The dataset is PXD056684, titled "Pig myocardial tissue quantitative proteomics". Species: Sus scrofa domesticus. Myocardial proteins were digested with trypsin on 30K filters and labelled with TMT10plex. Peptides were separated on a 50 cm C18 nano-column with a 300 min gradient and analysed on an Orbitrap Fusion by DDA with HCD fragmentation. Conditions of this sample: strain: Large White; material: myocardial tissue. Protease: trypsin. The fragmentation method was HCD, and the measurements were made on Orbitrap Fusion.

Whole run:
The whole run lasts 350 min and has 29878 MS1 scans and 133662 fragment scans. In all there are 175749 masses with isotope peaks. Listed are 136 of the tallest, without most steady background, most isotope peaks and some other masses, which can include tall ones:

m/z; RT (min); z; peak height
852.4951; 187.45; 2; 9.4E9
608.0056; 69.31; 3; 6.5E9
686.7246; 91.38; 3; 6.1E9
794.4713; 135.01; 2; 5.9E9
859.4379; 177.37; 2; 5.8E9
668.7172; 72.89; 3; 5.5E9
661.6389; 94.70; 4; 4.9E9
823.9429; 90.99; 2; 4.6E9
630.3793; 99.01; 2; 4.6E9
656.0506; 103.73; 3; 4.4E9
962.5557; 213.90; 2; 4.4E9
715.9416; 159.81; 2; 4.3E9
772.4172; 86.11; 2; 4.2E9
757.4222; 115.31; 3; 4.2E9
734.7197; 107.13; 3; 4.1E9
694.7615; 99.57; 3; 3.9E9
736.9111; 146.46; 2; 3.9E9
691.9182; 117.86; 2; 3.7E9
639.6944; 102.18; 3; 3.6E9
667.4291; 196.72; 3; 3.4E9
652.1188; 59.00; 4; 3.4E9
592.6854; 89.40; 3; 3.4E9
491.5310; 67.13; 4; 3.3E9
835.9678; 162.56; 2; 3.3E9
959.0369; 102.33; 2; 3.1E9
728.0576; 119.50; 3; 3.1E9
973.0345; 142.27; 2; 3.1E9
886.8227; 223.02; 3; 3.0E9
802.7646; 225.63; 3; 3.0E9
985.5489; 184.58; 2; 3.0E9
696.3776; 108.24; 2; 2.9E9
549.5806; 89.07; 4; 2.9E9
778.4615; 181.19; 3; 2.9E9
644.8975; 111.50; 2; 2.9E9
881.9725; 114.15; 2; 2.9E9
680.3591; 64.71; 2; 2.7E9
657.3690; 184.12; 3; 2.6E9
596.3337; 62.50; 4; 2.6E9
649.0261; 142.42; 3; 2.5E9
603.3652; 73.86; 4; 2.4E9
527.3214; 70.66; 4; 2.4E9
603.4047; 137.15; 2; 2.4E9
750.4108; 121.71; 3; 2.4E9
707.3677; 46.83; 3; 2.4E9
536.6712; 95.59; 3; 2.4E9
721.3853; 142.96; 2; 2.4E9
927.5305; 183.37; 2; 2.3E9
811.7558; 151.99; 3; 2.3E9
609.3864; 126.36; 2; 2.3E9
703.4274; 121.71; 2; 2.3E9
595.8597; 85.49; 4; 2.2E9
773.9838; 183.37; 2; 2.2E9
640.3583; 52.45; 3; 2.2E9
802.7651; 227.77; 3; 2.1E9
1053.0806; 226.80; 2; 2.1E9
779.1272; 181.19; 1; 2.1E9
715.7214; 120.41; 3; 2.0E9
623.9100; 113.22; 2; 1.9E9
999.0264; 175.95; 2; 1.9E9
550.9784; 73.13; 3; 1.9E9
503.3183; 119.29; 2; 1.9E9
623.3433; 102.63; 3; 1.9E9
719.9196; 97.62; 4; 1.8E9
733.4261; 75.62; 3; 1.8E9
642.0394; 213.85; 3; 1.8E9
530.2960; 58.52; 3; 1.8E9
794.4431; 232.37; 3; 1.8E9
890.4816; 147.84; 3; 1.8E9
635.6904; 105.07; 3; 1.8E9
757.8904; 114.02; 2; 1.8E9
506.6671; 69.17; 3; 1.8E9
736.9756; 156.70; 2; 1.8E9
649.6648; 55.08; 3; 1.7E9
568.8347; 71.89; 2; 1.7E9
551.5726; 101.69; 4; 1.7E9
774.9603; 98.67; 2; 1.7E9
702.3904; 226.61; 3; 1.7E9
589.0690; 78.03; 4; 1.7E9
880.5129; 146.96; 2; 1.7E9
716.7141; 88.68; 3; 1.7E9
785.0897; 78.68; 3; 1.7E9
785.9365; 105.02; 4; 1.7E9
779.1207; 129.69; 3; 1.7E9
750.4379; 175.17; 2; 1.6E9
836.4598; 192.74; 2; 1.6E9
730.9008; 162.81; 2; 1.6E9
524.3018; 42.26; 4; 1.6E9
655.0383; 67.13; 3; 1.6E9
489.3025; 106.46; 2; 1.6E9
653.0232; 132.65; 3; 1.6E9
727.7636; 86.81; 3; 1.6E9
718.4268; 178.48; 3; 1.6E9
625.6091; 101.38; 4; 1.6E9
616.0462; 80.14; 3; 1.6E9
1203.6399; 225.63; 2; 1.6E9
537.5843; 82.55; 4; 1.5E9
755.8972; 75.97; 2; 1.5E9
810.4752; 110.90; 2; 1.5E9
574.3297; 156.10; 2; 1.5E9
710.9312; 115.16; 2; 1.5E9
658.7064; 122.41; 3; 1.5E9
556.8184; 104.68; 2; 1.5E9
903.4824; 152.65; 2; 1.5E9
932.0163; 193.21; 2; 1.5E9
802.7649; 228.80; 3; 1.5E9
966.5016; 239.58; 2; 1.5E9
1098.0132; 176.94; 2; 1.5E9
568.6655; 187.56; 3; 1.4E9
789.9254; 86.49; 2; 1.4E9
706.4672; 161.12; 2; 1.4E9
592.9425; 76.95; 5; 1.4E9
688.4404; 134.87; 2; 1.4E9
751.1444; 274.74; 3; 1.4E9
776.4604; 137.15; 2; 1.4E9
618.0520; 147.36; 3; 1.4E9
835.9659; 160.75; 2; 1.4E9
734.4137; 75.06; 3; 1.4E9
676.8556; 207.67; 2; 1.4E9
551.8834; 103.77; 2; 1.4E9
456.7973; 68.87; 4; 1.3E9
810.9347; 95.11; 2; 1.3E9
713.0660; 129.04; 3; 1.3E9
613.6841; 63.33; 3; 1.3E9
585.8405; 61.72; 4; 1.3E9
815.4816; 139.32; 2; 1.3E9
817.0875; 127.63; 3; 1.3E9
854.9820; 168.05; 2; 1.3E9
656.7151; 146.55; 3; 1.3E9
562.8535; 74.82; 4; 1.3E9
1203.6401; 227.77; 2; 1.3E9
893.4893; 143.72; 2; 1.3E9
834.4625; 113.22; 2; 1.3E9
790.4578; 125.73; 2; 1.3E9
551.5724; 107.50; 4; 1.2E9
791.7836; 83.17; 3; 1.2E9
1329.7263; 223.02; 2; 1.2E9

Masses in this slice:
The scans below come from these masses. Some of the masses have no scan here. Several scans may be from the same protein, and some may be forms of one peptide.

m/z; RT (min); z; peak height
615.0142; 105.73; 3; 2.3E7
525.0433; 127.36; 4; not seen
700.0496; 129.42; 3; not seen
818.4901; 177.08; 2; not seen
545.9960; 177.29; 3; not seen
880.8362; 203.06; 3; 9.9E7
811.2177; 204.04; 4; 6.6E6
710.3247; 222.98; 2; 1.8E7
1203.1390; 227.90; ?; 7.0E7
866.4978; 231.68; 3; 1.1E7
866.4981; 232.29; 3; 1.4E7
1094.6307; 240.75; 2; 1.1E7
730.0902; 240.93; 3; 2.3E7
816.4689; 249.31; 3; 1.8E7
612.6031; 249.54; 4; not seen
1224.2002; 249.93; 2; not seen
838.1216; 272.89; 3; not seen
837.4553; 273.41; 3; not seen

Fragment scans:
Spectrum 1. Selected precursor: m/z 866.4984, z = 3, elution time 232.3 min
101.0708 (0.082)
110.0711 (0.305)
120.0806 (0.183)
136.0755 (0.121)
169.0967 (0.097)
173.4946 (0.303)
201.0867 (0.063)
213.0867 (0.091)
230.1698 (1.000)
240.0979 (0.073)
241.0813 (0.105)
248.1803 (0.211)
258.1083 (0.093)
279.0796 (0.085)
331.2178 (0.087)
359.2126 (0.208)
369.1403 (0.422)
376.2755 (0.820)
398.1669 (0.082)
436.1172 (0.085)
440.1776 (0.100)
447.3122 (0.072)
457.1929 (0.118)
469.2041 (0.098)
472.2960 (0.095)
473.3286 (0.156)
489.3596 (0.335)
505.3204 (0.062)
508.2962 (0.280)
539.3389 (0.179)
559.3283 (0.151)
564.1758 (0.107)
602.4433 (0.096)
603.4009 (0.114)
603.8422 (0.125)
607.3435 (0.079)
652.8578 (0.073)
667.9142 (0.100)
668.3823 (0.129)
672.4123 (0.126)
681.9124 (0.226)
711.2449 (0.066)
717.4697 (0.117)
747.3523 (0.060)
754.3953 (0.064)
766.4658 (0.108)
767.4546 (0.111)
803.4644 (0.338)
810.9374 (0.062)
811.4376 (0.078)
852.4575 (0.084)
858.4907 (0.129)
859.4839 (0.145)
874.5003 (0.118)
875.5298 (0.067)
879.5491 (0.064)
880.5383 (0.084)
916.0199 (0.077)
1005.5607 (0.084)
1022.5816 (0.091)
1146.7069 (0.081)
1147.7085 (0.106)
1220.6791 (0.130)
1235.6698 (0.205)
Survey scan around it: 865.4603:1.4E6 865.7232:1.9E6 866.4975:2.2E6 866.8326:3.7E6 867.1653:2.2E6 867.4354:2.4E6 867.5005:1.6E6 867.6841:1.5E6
Interpretation: (tmt)-EISLWFK(tmt)PEELVEYK(tmt) (99%)
From: Nucleoside diphosphate kinase B (NME2, Q2EN76)
Assigned peaks:
| m/z | ion |
|---|---|
| 230.1698 | cleaved tag |
| 376.2755 | y1 |
| 681.9124 | b7++ |
| 359.2126 | b1 |
| 1235.6698 | y8 |
| 120.0806 | F immonium |
| 539.3389 | y2 |
| 559.3283 | b3 |
| 859.4839 | b10++ |
| 858.4907 | b5 |
| 668.3823 | y3 |
| 672.4123 | b4 |
| 136.0755 | Y immonium |
| 767.4546 | y4 |
| 472.2960 | b2 |
| 331.2178 | a1 |
| 1005.5607 | b6 |
| 880.5383 | y5 |
| 916.0199 | b11++ |

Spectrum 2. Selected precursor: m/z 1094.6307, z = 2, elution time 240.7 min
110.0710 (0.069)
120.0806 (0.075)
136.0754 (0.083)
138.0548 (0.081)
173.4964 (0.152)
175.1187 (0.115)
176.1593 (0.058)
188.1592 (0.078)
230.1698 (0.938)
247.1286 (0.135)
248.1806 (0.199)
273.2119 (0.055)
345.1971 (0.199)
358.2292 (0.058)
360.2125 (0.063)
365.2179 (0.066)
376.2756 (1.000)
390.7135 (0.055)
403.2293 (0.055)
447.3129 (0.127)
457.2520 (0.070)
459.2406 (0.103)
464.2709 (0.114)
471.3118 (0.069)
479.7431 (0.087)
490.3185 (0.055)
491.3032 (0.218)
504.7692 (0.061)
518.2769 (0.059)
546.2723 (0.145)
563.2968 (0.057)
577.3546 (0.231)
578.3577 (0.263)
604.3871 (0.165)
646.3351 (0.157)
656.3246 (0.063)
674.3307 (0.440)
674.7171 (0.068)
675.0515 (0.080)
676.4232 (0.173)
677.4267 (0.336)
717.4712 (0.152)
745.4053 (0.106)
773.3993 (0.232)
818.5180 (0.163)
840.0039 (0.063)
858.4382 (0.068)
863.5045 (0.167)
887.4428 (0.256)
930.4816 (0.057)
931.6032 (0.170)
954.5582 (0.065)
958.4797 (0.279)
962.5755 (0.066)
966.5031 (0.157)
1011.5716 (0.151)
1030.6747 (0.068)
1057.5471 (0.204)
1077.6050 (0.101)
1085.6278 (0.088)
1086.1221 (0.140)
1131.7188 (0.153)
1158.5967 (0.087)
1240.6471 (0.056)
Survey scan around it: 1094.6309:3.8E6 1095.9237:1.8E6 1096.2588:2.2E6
Interpretation: (tmt)-DNSQVNAVTVLTLLDK(tmt) (99%)
From: Serum deprivation-response protein (A0A8D0IRC1)
Assigned peaks:
| m/z | ion |
|---|---|
| 376.2756 | y1 |
| 230.1698 | cleaved tag |
| 674.3307 | b4 |
| 958.4797 | b7 |
| 887.4428 | b6 |
| 773.3993 | b5 |
| 491.3032 | y2 |
| 1057.5471 | b8 |
| 345.1971 | b1 |
| 931.6032 | y6 |
| 604.3871 | y3 |
| 818.5180 | y5 |
| 646.3351 | a4 |
| 1131.7188 | y8 |
| 717.4712 | y4 |
| 546.2723 | b3 |
| 1086.1221 | precursor-NH3++ |
| 745.4053 | a5 |
| 459.2406 | b2 |
| 1085.6278 | precursor-H2O++ |
| 1158.5967 | b9 |
| 1030.6747 | y7 |
| 656.3246 | b4-H2O |
| 518.2769 | a3 |
| 930.4816 | a7 |
| 1240.6471 | b10-NH3 |

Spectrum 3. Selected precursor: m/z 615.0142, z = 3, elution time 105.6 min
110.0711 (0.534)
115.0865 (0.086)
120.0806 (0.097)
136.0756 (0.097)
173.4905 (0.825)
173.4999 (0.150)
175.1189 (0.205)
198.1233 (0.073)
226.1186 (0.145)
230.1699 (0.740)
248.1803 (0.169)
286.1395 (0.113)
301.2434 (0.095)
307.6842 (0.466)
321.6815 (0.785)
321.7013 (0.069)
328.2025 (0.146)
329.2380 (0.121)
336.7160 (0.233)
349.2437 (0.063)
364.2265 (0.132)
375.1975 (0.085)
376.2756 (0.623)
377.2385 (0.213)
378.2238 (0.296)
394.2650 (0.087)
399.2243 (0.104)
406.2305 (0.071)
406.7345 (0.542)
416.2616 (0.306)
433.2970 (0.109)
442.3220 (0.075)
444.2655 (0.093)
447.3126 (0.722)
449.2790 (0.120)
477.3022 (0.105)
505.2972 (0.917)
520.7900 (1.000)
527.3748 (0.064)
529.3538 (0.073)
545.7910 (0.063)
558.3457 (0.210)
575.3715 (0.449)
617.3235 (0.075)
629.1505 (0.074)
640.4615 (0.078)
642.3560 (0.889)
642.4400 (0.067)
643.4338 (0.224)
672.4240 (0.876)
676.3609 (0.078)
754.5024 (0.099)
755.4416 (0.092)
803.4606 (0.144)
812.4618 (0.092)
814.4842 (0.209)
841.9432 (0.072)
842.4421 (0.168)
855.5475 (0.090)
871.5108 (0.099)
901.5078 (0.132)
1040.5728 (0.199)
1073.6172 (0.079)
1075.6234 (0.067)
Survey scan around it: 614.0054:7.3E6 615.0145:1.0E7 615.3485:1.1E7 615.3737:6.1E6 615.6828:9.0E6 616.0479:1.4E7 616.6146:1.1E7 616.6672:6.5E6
Interpretation: (tmt)-FQHLGLDMPQAK(tmt) (99%)
From: Serum deprivation-response protein (A0A8D0IRC1)
Assigned peaks:
| m/z | ion |
|---|---|
| 520.7900 | b7++ |
| 505.2972 | b2 |
| 642.3560 | b3 |
| 672.4240 | y4 |
| 321.6815 | b3++ |
| 230.1699 | cleaved tag |
| 447.3126 | y2 |
| 376.2756 | y1 |
| 406.7345 | b5++ |
| 110.0711 | H immonium |
| 575.3715 | y3 |
| 378.2238 | b4++ |
| 336.7160 | y4++ |
| 377.2385 | b1 |
| 558.3457 | y3-NH3 |
| 1040.5728 | b7 |
| 328.2025 | y4-NH3++ |
| 226.1186 | internal-PQ |
| 803.4606 | y5 |
| 286.1395 | internal-GLD |
| 477.3022 | a2 |
| 399.2243 | internal-LGLD |
| 120.0806 | F immonium |
| 812.4618 | b5 |
| 755.4416 | b4 |
| 198.1233 | internal-PQ-CO |
| 349.2437 | a1 |

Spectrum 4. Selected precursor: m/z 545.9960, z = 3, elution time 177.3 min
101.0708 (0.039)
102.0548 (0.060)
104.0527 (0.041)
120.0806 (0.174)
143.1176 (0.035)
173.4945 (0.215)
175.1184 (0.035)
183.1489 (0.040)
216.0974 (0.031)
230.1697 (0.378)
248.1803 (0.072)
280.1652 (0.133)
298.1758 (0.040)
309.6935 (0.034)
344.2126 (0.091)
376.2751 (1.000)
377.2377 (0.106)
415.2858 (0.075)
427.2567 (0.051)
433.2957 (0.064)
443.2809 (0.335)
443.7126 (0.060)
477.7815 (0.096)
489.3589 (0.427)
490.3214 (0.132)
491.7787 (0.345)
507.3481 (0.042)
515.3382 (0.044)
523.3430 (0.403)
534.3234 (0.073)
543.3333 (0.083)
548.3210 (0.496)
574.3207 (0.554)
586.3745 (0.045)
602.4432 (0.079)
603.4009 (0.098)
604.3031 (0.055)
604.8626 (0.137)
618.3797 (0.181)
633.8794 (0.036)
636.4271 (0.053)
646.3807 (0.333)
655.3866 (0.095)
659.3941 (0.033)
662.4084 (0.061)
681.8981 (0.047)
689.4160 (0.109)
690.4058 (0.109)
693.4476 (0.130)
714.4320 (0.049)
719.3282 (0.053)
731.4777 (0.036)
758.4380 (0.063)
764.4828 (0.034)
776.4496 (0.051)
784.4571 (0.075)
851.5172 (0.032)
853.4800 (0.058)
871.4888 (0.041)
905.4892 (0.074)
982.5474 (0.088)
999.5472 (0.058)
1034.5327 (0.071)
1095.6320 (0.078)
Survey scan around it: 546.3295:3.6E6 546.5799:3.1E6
Interpretation: (tmt)-FLQASEELLK(tmt) (99%)
From: Nucleoside diphosphate kinase B (NME2, Q2EN76)
Assigned peaks:
| m/z | ion |
|---|---|
| 376.2751 | y1 |
| 489.3589 | y2 |
| 230.1697 | cleaved tag |
| 618.3797 | b3 |
| 120.0806 | F immonium |
| 490.3214 | b2 |
| 689.4160 | b4 |
| 377.2377 | b1 |
| 602.4432 | y3 |
| 905.4892 | b6 |
| 1034.5327 | b7 |
| 758.4380 | b5-H2O |
| 102.0548 | E immonium |
| 776.4496 | b5 |
| 101.0708 | Q immonium |
| 731.4777 | y4 |

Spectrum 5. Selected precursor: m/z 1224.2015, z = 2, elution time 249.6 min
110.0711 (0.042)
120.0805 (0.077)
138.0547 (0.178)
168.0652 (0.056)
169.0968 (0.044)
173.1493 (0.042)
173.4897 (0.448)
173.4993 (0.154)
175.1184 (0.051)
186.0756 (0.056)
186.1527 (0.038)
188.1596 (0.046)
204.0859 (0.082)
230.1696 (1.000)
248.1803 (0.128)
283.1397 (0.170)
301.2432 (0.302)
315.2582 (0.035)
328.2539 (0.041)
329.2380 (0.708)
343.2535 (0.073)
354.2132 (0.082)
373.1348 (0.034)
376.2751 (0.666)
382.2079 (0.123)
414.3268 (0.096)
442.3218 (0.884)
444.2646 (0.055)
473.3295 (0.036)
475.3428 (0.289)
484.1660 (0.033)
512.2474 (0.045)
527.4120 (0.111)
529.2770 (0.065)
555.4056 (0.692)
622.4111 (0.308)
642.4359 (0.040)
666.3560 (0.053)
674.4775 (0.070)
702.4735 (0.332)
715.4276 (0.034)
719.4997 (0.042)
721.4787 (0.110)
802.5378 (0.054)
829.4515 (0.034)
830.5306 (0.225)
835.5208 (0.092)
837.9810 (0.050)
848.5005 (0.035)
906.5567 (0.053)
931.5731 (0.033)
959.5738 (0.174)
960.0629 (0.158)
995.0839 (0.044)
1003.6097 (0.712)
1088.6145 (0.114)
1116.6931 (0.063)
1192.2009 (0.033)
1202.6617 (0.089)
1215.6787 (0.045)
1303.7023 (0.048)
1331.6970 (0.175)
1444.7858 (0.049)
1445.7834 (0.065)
Interpretation: (tmt)-VLIFQEENEIPANVFVK(tmt) (99%)
From: Serum deprivation-response protein (A0A8D0IRC1)
Assigned peaks:
| m/z | ion |
|---|---|
| 230.1696 | cleaved tag |
| 442.3218 | b2 |
| 1003.6097 | y7 |
| 329.2380 | b1 |
| 555.4056 | b3 |
| 376.2751 | y1 |
| 702.4735 | b4 |
| 622.4111 | y3 |
| 301.2432 | a1 |
| 475.3428 | y2 |
| 830.5306 | b5 |
| 1331.6970 | b9 |
| 959.5738 | b6 |
| 283.1397 | internal-PAN |
| 382.2079 | internal-PANV |
| 1088.6145 | b7 |
| 527.4120 | a3 |
| 721.4787 | y4 |
| 414.3268 | a2 |
| 835.5208 | y5 |
| 1202.6617 | b8 |
| 120.0805 | F immonium |
| 674.4775 | a4 |
| 1445.7834 | b10 isotope |
| 529.2770 | internal-PANVF |
| 1116.6931 | y8 |
| 802.5378 | a5 |
| 906.5567 | y6 |
| 1444.7858 | b10 |
| 1303.7023 | a9 |
| 1215.6787 | precursor-NH3++ |
| 169.0968 | internal-PA |
| 373.1348 | internal-EEN |
| 931.5731 | a6 |

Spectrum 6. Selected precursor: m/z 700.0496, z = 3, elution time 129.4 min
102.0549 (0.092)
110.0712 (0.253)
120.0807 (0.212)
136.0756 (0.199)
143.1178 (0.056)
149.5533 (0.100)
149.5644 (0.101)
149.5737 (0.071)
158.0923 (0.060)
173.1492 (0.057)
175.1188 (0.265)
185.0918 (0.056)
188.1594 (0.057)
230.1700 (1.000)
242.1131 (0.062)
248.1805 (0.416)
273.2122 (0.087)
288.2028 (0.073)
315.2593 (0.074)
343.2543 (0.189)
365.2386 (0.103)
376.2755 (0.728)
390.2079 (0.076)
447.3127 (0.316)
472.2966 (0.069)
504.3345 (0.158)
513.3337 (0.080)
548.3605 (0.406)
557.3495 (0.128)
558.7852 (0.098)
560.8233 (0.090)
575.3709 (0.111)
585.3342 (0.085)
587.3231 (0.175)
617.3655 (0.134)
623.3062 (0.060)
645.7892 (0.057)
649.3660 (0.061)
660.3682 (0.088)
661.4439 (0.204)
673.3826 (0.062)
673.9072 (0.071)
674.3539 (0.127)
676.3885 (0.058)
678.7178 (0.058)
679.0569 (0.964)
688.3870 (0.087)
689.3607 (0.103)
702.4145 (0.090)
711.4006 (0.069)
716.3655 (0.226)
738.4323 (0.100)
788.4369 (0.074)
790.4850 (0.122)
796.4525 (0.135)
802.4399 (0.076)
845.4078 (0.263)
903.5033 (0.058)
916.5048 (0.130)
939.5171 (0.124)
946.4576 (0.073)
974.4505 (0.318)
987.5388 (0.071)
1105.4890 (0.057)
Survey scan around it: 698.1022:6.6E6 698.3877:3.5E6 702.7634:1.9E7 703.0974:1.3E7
Interpretation: (tmt)-LVN(deam)MLDAVQENQHK(tmt) (98%)
From: Serum deprivation-response protein (A0A8D0IRC1)
Assigned peaks:
| m/z | ion |
|---|---|
| 230.1700 | cleaved tag |
| 376.2755 | y1 |
| 110.0712 | H immonium |
| 343.2543 | b1 |
| 916.5048 | b6 |
| 557.3495 | b3 |
| 102.0549 | E immonium |
| 688.3870 | b4 |
| 513.3337 | y2 |
| 315.2593 | a1 |
| 987.5388 | b7 |

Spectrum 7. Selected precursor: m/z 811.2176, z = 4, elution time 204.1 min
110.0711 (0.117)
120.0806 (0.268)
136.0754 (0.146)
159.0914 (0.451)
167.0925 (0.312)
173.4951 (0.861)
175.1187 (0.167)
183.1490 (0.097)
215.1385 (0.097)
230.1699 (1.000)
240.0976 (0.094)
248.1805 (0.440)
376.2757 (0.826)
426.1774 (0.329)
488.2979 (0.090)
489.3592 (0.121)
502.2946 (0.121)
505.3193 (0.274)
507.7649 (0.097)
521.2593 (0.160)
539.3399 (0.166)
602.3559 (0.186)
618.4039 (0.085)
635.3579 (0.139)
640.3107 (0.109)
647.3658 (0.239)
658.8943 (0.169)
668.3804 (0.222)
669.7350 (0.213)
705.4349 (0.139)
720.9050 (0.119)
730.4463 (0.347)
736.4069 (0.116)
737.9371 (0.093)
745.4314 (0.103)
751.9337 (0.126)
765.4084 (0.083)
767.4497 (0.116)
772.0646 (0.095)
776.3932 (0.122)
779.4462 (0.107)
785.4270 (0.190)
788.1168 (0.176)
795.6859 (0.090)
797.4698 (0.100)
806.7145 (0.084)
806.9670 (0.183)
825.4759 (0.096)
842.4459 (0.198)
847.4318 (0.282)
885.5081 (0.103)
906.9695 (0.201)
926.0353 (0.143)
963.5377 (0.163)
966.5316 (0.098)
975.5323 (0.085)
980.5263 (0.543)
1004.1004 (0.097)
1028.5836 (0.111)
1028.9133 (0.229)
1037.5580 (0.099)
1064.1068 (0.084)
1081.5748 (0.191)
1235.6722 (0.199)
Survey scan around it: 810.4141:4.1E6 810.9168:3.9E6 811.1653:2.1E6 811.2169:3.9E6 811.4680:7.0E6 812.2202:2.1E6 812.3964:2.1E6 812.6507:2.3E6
Compared with scan 1, this peptide measures about 644.37 Da heavier. Shared peaks include that scan's y1, y2, y3, y4 and y8. Shifted by that mass, divided by the ion's charge: that scan's b7++ to 1004.1004 (b11++ here).
Interpretation: (tmt)-SAEK(tmt)EISLWFK(tmt)PEELVEYK(tmt) (99%)
From: Nucleoside diphosphate kinase B (NME2, Q2EN76)
Assigned peaks:
| m/z | ion |
|---|---|
| 230.1699 | cleaved tag |
| 376.2757 | y1 |
| 159.0914 | W immonium |
| 120.0806 | F immonium |
| 668.3804 | y3 |
| 669.7350 | b11+++ |
| 1235.6722 | y8 |
| 602.3559 | b7++ |
| 806.9670 | precursor-NH3++++ |
| 788.1168 | b14+++ |
| 658.8943 | b8++ |
| 539.3399 | y2 |
| 963.5377 | y11++ |
| 136.0754 | Y immonium |
| 751.9337 | b9++ |
| 502.2946 | b5++ |
| 767.4497 | y4 |
| 1004.1004 | b11++ |
| 825.4759 | b10++ |
| 806.7145 | precursor-H2O++++ |

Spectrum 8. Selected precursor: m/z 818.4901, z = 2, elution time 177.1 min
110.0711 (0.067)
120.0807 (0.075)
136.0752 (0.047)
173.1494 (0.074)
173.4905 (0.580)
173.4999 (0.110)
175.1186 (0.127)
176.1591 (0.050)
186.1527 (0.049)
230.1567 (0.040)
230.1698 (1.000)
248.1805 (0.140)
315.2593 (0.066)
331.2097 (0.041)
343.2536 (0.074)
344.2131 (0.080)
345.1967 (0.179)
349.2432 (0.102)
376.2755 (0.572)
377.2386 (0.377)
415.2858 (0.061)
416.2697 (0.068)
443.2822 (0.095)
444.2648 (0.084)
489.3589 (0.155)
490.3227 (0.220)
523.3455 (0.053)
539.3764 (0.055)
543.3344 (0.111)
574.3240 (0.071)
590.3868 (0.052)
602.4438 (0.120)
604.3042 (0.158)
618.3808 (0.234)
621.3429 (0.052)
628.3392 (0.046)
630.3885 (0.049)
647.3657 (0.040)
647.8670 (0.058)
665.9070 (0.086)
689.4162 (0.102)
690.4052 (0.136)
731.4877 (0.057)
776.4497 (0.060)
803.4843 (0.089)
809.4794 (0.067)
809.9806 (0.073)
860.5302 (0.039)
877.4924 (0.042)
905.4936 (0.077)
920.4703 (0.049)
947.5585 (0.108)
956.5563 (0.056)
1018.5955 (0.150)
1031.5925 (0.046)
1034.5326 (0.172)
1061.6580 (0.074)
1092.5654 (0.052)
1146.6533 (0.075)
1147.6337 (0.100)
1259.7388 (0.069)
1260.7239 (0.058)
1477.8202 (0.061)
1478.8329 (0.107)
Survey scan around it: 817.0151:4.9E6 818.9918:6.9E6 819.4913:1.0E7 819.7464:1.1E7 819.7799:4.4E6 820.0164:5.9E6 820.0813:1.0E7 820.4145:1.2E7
The same neutral mass as scan 4, in a different charge state and at about the same time. Recurring here: that scan's b4, b5, b6, b7, y1, y2, y3 and y4.
Interpretation: (tmt)-FLQASEELLK(tmt) (99%)
From: Nucleoside diphosphate kinase B (NME2, Q2EN76)
Assigned peaks:
| m/z | ion |
|---|---|
| 230.1698 | cleaved tag |
| 376.2755 | y1 |
| 377.2386 | b1 |
| 618.3808 | b3 |
| 490.3227 | b2 |
| 1034.5326 | b7 |
| 489.3589 | y2 |
| 1018.5955 | y7 |
| 602.4438 | y3 |
| 947.5585 | y6 |
| 349.2432 | a1 |
| 689.4162 | b4 |
| 905.4936 | b6 |
| 120.0807 | F immonium |
| 1146.6533 | y8 |
| 809.9806 | precursor-NH3++ |
| 1259.7388 | y9 |
| 809.4794 | precursor-H2O++ |
| 776.4497 | b5 |
| 731.4877 | y4 |
| 590.3868 | a3 |
| 877.4924 | a6 |
| 860.5302 | y5 |

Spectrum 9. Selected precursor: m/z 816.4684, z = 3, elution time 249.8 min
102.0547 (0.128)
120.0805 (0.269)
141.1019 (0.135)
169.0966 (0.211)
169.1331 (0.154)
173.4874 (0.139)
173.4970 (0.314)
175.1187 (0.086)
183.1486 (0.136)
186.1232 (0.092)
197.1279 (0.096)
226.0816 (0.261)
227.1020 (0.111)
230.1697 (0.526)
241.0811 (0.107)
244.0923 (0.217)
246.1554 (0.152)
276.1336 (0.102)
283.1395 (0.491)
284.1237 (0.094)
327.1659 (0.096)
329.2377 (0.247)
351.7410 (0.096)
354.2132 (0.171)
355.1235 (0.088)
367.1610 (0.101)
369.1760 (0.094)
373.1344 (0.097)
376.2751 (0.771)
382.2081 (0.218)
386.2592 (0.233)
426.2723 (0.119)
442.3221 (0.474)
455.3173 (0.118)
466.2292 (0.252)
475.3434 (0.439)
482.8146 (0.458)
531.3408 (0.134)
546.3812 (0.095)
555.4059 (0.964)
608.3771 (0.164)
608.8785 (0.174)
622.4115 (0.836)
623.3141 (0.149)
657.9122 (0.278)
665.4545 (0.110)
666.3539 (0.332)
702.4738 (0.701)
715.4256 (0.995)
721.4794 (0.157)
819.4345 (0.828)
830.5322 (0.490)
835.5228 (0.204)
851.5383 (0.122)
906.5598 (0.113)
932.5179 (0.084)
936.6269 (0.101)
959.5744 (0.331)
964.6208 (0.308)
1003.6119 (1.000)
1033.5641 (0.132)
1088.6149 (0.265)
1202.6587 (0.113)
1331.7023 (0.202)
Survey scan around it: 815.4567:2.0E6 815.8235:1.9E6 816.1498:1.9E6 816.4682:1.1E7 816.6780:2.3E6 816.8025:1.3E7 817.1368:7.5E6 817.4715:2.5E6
Same neutral mass as scan 5, at another charge and at about the same time. Shared peaks include scan 5's b9, y1, y2, y3, y4, y5, y6 and y7.
Interpretation: (tmt)-VLIFQEENEIPANVFVK(tmt) (99%)
From: Serum deprivation-response protein (A0A8D0IRC1)
Assigned peaks:
| m/z | ion |
|---|---|
| 1003.6119 | y7 |
| 555.4059 | b3 |
| 622.4115 | y3 |
| 376.2751 | y1 |
| 702.4738 | b4 |
| 230.1697 | cleaved tag |
| 283.1395 | internal-PAN |
| 830.5322 | b5 |
| 442.3221 | b2 |
| 475.3434 | y2 |
| 959.5744 | b6 |
| 120.0805 | F immonium |
| 1088.6149 | b7 |
| 226.0816 | internal-EN-H2O |
| 329.2377 | b1 |
| 382.2081 | internal-PANV |
| 244.0923 | internal-EN |
| 169.0966 | internal-PA |
| 835.5228 | y5 |
| 1331.7023 | b9 |
| 721.4794 | y4 |
| 141.1019 | internal-PA-CO |
| 102.0547 | E immonium |
| 1202.6587 | b8 |
| 906.5598 | y6 |
| 276.1336 | internal-FQ |
| 373.1344 | internal-EEN |
| 355.1235 | internal-EEN-H2O |

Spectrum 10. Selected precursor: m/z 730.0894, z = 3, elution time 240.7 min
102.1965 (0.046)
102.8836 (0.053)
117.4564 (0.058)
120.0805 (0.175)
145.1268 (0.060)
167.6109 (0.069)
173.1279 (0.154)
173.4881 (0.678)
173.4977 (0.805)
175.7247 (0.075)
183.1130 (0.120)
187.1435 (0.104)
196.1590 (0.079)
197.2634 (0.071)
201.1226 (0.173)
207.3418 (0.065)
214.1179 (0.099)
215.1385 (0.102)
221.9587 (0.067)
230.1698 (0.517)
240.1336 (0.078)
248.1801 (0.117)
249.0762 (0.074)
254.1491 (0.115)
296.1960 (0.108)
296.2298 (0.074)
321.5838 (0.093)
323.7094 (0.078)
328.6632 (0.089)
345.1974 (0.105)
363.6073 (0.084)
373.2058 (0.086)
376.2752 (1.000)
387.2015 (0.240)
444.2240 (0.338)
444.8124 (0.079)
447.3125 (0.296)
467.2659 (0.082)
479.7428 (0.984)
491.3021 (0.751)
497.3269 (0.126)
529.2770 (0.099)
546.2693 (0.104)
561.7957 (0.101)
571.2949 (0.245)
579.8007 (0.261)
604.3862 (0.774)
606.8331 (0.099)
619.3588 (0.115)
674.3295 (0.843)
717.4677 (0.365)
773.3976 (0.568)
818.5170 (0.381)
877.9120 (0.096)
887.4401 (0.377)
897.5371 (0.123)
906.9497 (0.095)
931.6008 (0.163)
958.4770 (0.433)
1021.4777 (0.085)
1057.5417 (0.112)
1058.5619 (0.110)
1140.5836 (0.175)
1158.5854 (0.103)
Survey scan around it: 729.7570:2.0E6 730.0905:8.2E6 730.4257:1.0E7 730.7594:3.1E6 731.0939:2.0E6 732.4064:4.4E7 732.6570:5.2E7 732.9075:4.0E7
Same neutral mass as scan 2, at another charge and at about the same time. The peaks in common include that scan's b8, b9, y1, y2, y3, y4, y5 and y6.
Interpretation: (tmt)-DNSQVNAVTVLTLLDK(tmt) (99%)
From: Serum deprivation-response protein (A0A8D0IRC1)
Assigned peaks:
| m/z | ion |
|---|---|
| 376.2752 | y1 |
| 674.3295 | b4 |
| 604.3862 | y3 |
| 491.3021 | y2 |
| 773.3976 | b5 |
| 230.1698 | cleaved tag |
| 958.4770 | b7 |
| 818.5170 | y5 |
| 887.4401 | b6 |
| 717.4677 | y4 |
| 1140.5836 | b9-H2O |
| 201.1226 | internal-VT |
| 931.6008 | y6 |
| 173.1279 | internal-VT-CO |
| 183.1130 | internal-VT-H2O |
| 1057.5417 | b8 |
| 345.1974 | b1 |
| 546.2693 | b3 |
| 187.1435 | internal-LT-CO |
| 1158.5854 | b9 |
| 215.1385 | internal-LT |
| 214.1179 | internal-VN |

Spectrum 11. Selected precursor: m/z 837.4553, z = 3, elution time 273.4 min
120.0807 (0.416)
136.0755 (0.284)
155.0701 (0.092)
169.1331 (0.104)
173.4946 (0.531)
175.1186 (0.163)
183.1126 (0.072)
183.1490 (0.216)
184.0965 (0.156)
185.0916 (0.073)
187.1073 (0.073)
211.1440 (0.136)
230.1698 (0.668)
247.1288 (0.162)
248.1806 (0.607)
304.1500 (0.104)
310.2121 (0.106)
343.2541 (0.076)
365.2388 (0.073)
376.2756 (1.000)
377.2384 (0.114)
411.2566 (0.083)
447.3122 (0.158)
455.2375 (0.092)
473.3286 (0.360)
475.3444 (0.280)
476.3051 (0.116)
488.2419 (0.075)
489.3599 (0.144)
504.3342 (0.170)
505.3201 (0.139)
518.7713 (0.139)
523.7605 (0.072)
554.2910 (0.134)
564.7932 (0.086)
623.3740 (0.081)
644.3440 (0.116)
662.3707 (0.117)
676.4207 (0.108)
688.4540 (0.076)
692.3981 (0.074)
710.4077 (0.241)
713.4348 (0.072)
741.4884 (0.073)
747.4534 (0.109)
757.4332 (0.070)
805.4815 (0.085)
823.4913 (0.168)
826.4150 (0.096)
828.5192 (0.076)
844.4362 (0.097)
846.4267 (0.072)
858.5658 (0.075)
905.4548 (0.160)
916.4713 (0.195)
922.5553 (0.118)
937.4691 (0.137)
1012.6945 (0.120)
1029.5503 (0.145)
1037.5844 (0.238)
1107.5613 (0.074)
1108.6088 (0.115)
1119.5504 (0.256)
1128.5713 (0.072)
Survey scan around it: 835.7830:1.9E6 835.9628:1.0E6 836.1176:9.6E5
Interpretation: (tmt)-YM(ox)GSGPVVAMVWEGLNVVK(tmt) (90%)
From: Nucleoside diphosphate kinase B (NME2, Q2EN76)
Assigned peaks:
| m/z | ion |
|---|---|
| 376.2756 | y1 |
| 230.1698 | cleaved tag |
| 136.0755 | Y immonium |
| 475.3444 | y2 |
| 937.4691 | b7 |
| 688.4540 | y4 |
| 858.5658 | y6 |
| 1107.5613 | b9 |
| 365.2388 | a1 |

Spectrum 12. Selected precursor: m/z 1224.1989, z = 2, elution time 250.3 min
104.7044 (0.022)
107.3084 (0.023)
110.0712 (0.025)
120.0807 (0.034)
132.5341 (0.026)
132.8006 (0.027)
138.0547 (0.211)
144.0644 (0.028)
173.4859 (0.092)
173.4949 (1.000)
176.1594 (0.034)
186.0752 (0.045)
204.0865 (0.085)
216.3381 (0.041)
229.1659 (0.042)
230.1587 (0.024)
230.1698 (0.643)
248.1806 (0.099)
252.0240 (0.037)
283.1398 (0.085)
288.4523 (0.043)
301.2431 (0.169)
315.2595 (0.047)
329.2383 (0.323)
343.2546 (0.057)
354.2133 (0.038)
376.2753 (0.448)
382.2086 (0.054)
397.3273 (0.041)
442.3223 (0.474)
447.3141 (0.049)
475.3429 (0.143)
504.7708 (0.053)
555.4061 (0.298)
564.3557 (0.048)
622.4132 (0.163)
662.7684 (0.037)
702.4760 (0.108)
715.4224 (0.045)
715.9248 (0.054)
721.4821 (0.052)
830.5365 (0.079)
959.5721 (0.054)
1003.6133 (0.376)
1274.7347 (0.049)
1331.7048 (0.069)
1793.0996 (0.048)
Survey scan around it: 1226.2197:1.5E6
Same neutral mass as scan 9, at another charge and at about the same time. Shared peaks include that scan's b5, b6, b9, y1, y2, y3, y4 and y7.
Interpretation: (tmt)-VLIFQEENEIPANVFVK(tmt) (99%)
From: Serum deprivation-response protein (A0A8D0IRC1)
Assigned peaks:
| m/z | ion |
|---|---|
| 230.1698 | cleaved tag |
| 442.3223 | b2 |
| 376.2753 | y1 |
| 1003.6133 | y7 |
| 329.2383 | b1 |
| 555.4061 | b3 |
| 301.2431 | a1 |
| 622.4132 | y3 |
| 475.3429 | y2 |
| 702.4760 | b4 |
| 283.1398 | internal-PAN |
| 830.5365 | b5 |
| 1331.7048 | b9 |
| 382.2086 | internal-PANV |
| 959.5721 | b6 |
| 721.4821 | y4 |
| 120.0807 | F immonium |

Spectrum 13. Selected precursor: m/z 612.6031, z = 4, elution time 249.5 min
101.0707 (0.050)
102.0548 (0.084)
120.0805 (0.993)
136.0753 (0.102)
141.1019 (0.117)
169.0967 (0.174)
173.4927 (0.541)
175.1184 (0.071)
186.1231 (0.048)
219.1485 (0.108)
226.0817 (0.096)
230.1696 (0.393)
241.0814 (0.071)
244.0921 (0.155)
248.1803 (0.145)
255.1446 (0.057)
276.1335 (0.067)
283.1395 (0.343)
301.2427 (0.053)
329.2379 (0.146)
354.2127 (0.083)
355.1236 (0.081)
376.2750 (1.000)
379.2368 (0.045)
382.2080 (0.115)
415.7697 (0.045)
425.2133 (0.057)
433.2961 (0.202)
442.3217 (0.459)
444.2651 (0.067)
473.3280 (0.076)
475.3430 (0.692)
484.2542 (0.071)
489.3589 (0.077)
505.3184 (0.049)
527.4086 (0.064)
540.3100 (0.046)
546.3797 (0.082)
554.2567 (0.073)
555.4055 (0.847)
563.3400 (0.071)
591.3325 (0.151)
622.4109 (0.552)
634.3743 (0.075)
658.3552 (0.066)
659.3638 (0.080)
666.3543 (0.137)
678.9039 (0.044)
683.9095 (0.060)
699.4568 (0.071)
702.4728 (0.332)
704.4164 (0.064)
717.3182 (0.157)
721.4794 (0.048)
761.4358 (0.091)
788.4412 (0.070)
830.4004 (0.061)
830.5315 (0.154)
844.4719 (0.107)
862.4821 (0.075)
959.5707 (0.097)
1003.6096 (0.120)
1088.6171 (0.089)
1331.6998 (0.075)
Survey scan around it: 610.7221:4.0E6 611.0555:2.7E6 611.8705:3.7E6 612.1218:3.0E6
The same neutral mass as scan 12, at another charge. Shared peaks include that scan's b5, b6, b9, y1, y2, y3, y4 and y7.
Interpretation: (tmt)-VLIFQEENEIPANVFVK(tmt) (99%)
From: Serum deprivation-response protein (A0A8D0IRC1)
Assigned peaks:
| m/z | ion |
|---|---|
| 376.2750 | y1 |
| 120.0805 | F immonium |
| 555.4055 | b3 |
| 475.3430 | y2 |
| 622.4109 | y3 |
| 442.3217 | b2 |
| 230.1696 | cleaved tag |
| 283.1395 | internal-PAN |
| 702.4728 | b4 |
| 169.0967 | internal-PA |
| 244.0921 | internal-EN |
| 830.5315 | b5 |
| 329.2379 | b1 |
| 1003.6096 | y7 |
| 141.1019 | internal-PA-CO |
| 382.2080 | internal-PANV |
| 959.5707 | b6 |
| 226.0817 | internal-EN-H2O |
| 1088.6171 | b7 |
| 102.0548 | E immonium |
| 1331.6998 | b9 |
| 276.1335 | internal-FQ |
| 527.4086 | a3 |
| 301.2427 | a1 |
| 101.0707 | Q immonium |
| 721.4794 | y4 |

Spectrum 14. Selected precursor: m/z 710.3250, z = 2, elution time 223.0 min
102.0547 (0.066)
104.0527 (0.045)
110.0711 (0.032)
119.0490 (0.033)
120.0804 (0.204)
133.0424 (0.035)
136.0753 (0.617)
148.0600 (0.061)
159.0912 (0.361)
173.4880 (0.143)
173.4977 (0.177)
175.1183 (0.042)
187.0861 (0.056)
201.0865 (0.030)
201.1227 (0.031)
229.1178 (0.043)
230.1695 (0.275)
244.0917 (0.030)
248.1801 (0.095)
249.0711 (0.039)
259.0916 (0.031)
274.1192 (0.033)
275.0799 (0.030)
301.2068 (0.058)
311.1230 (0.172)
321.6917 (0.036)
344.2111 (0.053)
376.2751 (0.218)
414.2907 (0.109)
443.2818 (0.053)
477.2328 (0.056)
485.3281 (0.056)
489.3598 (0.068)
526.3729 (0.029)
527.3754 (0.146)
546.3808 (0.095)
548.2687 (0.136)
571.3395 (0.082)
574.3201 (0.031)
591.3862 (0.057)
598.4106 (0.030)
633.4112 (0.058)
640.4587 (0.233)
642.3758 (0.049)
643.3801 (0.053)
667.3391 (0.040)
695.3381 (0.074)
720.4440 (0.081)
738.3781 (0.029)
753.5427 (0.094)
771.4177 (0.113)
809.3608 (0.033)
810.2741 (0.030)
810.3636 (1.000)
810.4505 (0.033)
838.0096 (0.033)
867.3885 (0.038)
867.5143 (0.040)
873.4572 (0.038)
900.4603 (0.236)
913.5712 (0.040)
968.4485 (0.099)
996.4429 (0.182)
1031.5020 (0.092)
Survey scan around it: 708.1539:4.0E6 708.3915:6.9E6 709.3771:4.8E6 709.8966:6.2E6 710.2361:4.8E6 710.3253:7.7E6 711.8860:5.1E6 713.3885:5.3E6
Interpretation: (tmt)-SC(cam)AFDWIYE (99%)
From: Nucleoside diphosphate kinase B (NME2, Q2EN76)
Assigned peaks:
| m/z | ion |
|---|---|
| 810.3636 | b5 |
| 136.0753 | Y immonium |
| 159.0912 | W immonium |
| 230.1695 | cleaved tag |
| 120.0804 | F immonium |
| 996.4429 | b6 |
| 311.1230 | y2 |
| 548.2687 | b3 |
| 968.4485 | a6 |
| 695.3381 | b4 |
| 102.0547 | E immonium |
| 148.0600 | y1 |
| 477.2328 | b2 |
| 667.3391 | a4 |
| 133.0424 | C(cam) immonium |

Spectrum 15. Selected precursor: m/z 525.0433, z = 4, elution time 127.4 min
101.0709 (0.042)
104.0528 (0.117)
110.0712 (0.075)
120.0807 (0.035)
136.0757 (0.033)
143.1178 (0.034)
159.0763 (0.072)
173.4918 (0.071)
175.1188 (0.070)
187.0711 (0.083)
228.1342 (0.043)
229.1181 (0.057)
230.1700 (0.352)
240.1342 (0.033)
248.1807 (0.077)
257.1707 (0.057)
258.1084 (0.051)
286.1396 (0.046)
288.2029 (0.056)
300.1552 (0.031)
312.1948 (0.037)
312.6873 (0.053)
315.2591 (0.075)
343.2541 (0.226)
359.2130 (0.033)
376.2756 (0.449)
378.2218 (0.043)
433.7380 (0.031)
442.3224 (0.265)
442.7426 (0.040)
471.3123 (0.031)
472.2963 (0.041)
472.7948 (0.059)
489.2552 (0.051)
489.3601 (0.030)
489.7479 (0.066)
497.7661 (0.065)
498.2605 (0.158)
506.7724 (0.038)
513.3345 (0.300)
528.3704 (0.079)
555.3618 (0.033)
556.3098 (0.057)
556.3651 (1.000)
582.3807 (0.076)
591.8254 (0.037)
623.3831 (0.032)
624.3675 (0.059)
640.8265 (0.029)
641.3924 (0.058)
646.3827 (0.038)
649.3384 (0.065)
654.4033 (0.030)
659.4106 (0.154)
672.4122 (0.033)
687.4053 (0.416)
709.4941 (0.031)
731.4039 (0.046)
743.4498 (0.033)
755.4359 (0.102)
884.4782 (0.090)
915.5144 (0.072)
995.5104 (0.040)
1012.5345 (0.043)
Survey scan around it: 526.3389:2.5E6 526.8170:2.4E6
Against scan 6, this peptide measures about 0.98 Da lighter. The peaks in common include that scan's b1, y1 and y2. Moved by the same mass: scan 6's b3 to 556.3651, b4 to 687.4053, b6 to 915.5144.
Interpretation: (tmt)-LVNMLDAVQENQHK(tmt) (99%)
From: Serum deprivation-response protein (A0A8D0IRC1)
Assigned peaks:
| m/z | ion |
|---|---|
| 556.3651 | b3 |
| 376.2756 | y1 |
| 687.4053 | b4 |
| 230.1700 | cleaved tag |
| 513.3345 | y2 |
| 442.3224 | b2 |
| 343.2541 | b1 |
| 498.2605 | y6-NH3++ |
| 659.4106 | a4 |
| 104.0528 | M immonium |
| 755.4359 | y4 |
| 884.4782 | y5 |
| 187.0711 | internal-DA |
| 528.3704 | a3 |
| 315.2591 | a1 |
| 110.0712 | H immonium |
| 915.5144 | b6 |
| 159.0763 | internal-DA-CO |
| 649.3384 | y9++ |
| 497.7661 | y6-H2O++ |
| 624.3675 | y3-NH3 |
| 641.3924 | y3 |
| 229.1181 | internal-LD |
| 257.1707 | y2++ |
| 556.3098 | y7++ |
| 312.6873 | y3-NH3++ |
| 258.1084 | internal-QE |
| 286.1396 | internal-DAV |
| 228.1342 | internal-VQ |
| 1012.5345 | y6 |
| 378.2218 | y4++ |
| 101.0709 | Q immonium |
| 442.7426 | y5++ |
| 995.5104 | y6-NH3 |
| 506.7724 | y6++ |
| 591.8254 | y8++ |
| 623.3831 | y3-H2O |
| 433.7380 | y5-H2O++ |
| 300.1552 | internal-LDA |
| 640.8265 | y9-NH3++ |

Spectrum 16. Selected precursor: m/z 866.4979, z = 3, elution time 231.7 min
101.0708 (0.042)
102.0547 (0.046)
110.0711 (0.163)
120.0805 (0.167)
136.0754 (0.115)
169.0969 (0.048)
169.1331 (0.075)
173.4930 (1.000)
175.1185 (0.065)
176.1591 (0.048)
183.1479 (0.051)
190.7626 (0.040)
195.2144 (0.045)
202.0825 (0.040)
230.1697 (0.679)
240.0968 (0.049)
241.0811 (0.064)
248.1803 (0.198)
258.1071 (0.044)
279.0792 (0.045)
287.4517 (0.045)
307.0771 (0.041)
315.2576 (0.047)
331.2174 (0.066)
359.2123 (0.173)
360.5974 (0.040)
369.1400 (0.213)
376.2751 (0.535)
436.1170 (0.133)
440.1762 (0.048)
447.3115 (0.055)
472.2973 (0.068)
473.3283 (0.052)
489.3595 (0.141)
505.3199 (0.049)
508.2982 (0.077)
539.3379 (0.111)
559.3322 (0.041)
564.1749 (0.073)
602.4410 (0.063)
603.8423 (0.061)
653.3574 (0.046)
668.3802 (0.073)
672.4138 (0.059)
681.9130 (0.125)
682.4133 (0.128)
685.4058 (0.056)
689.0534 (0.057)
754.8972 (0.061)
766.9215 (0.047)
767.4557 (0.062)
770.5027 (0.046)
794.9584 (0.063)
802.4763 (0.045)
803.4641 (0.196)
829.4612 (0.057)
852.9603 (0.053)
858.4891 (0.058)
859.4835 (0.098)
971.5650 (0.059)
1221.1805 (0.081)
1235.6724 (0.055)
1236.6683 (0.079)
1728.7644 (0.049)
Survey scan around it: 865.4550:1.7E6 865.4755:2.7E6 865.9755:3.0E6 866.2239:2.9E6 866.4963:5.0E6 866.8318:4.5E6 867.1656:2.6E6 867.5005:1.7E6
The same precursor as scan 1. Recurring here: scan 1's b5, b7++, b10++, y1, y2, y3, y4 and y8.
Interpretation: (tmt)-EISLWFK(tmt)PEELVEYK(tmt) (99%)
From: Nucleoside diphosphate kinase B (NME2, Q2EN76)
Assigned peaks:
| m/z | ion |
|---|---|
| 230.1697 | cleaved tag |
| 376.2751 | y1 |
| 359.2123 | b1 |
| 120.0805 | F immonium |
| 682.4133 | b7++ isotope |
| 681.9130 | b7++ |
| 136.0754 | Y immonium |
| 539.3379 | y2 |
| 859.4835 | b10++ |
| 1236.6683 | y8 isotope |
| 668.3802 | y3 |
| 472.2973 | b2 |
| 331.2174 | a1 |
| 794.9584 | b9++ |
| 767.4557 | y4 |
| 672.4138 | b4 |
| 858.4891 | b5 |
| 1235.6724 | y8 |
| 102.0547 | E immonium |
| 559.3322 | b3 |

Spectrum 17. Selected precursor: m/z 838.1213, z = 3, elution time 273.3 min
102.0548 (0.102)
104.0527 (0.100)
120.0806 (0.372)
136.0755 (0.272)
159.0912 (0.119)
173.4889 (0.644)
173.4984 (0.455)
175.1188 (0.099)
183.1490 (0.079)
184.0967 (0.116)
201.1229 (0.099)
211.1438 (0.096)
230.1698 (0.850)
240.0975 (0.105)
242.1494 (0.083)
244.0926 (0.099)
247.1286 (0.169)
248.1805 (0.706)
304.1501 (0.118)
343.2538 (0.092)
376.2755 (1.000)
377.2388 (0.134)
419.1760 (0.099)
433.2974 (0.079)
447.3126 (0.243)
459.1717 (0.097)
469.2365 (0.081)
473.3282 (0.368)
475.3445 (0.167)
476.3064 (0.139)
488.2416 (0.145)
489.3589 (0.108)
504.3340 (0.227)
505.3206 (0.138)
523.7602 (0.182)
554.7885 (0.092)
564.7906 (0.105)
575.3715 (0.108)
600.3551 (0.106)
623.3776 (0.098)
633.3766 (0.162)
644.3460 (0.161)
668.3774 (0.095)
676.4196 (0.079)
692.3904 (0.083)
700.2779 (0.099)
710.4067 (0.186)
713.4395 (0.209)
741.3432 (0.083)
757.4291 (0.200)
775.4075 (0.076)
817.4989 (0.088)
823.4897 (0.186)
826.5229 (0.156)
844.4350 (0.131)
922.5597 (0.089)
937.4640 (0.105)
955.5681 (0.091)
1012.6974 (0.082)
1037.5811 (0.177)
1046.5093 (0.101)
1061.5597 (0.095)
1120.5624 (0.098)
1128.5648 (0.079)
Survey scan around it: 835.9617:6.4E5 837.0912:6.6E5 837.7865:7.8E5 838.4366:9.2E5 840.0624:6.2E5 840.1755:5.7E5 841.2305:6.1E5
Interpretation: (tmt)-YM(ox)GSGPVVAMVWEGLNVVK(tmt) selected as M+2 (30%); else (tmt)-YM(ox)GSGPVVAMVWEGLN(deam)VVK(tmt) selected as M+1 (5%)
Deamidation and a 13C precursor both add about 1 Da.
From: Nucleoside diphosphate kinase B (NME2, Q2EN76), if the peptide is right
Assigned peaks (first sequence):
| m/z | ion |
|---|---|
| 376.2755 | y1 |
| 230.1698 | cleaved tag |
| 136.0755 | Y immonium |
| 475.3445 | y2 |
| 159.0912 | W immonium |
| 937.4640 | b7 |
| 102.0548 | E immonium |
| 104.0527 | M immonium |
| 741.3432 | b5 |

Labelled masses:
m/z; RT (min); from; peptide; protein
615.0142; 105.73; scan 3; (tmt)-FQHLGLDMPQAK(tmt); Serum deprivation-response protein (A0A8D0IRC1)
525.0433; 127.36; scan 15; (tmt)-LVNMLDAVQENQHK(tmt); Serum deprivation-response protein (A0A8D0IRC1)
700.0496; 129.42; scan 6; (tmt)-LVN(deam)MLDAVQENQHK(tmt); Serum deprivation-response protein (A0A8D0IRC1)
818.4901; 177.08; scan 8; (tmt)-FLQASEELLK(tmt); NME2
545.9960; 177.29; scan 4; (tmt)-FLQASEELLK(tmt); NME2
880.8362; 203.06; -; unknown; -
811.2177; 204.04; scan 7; (tmt)-SAEK(tmt)EISLWFK(tmt)PEELVEYK(tmt); NME2
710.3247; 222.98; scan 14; (tmt)-SC(cam)AFDWIYE; NME2
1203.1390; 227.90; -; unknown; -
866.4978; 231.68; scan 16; (tmt)-EISLWFK(tmt)PEELVEYK(tmt); NME2
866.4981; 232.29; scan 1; (tmt)-EISLWFK(tmt)PEELVEYK(tmt); NME2
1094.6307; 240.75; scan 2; (tmt)-DNSQVNAVTVLTLLDK(tmt); Serum deprivation-response protein (A0A8D0IRC1)
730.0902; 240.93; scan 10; (tmt)-DNSQVNAVTVLTLLDK(tmt); Serum deprivation-response protein (A0A8D0IRC1)
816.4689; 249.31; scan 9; (tmt)-VLIFQEENEIPANVFVK(tmt); Serum deprivation-response protein (A0A8D0IRC1)
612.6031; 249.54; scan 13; (tmt)-VLIFQEENEIPANVFVK(tmt); Serum deprivation-response protein (A0A8D0IRC1)
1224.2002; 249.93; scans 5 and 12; (tmt)-VLIFQEENEIPANVFVK(tmt); Serum deprivation-response protein (A0A8D0IRC1)
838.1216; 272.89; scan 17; (tmt)-YM(ox)GSGPVVAMVWEGLNVVK(tmt) selected as M+2 (only a guess); NME2, if the peptide is right
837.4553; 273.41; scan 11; (tmt)-YM(ox)GSGPVVAMVWEGLNVVK(tmt); NME2

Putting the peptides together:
- Scans 1, 4, 7, 8, 11, 14 and 16: 5 peptides of Nucleoside diphosphate kinase B (NME2, Q2EN76). These scans cover residues 40-49, 67-85 and 125-152 of its 152 residues. Scan 17 may belong here too.
- Scans 2, 3, 5, 6, 9, 10, 12, 13 and 15: 4 peptides of Serum deprivation-response protein (A0A8D0IRC1). These scans cover residues 11-22, 49-78 and 157-173 of its 424 residues.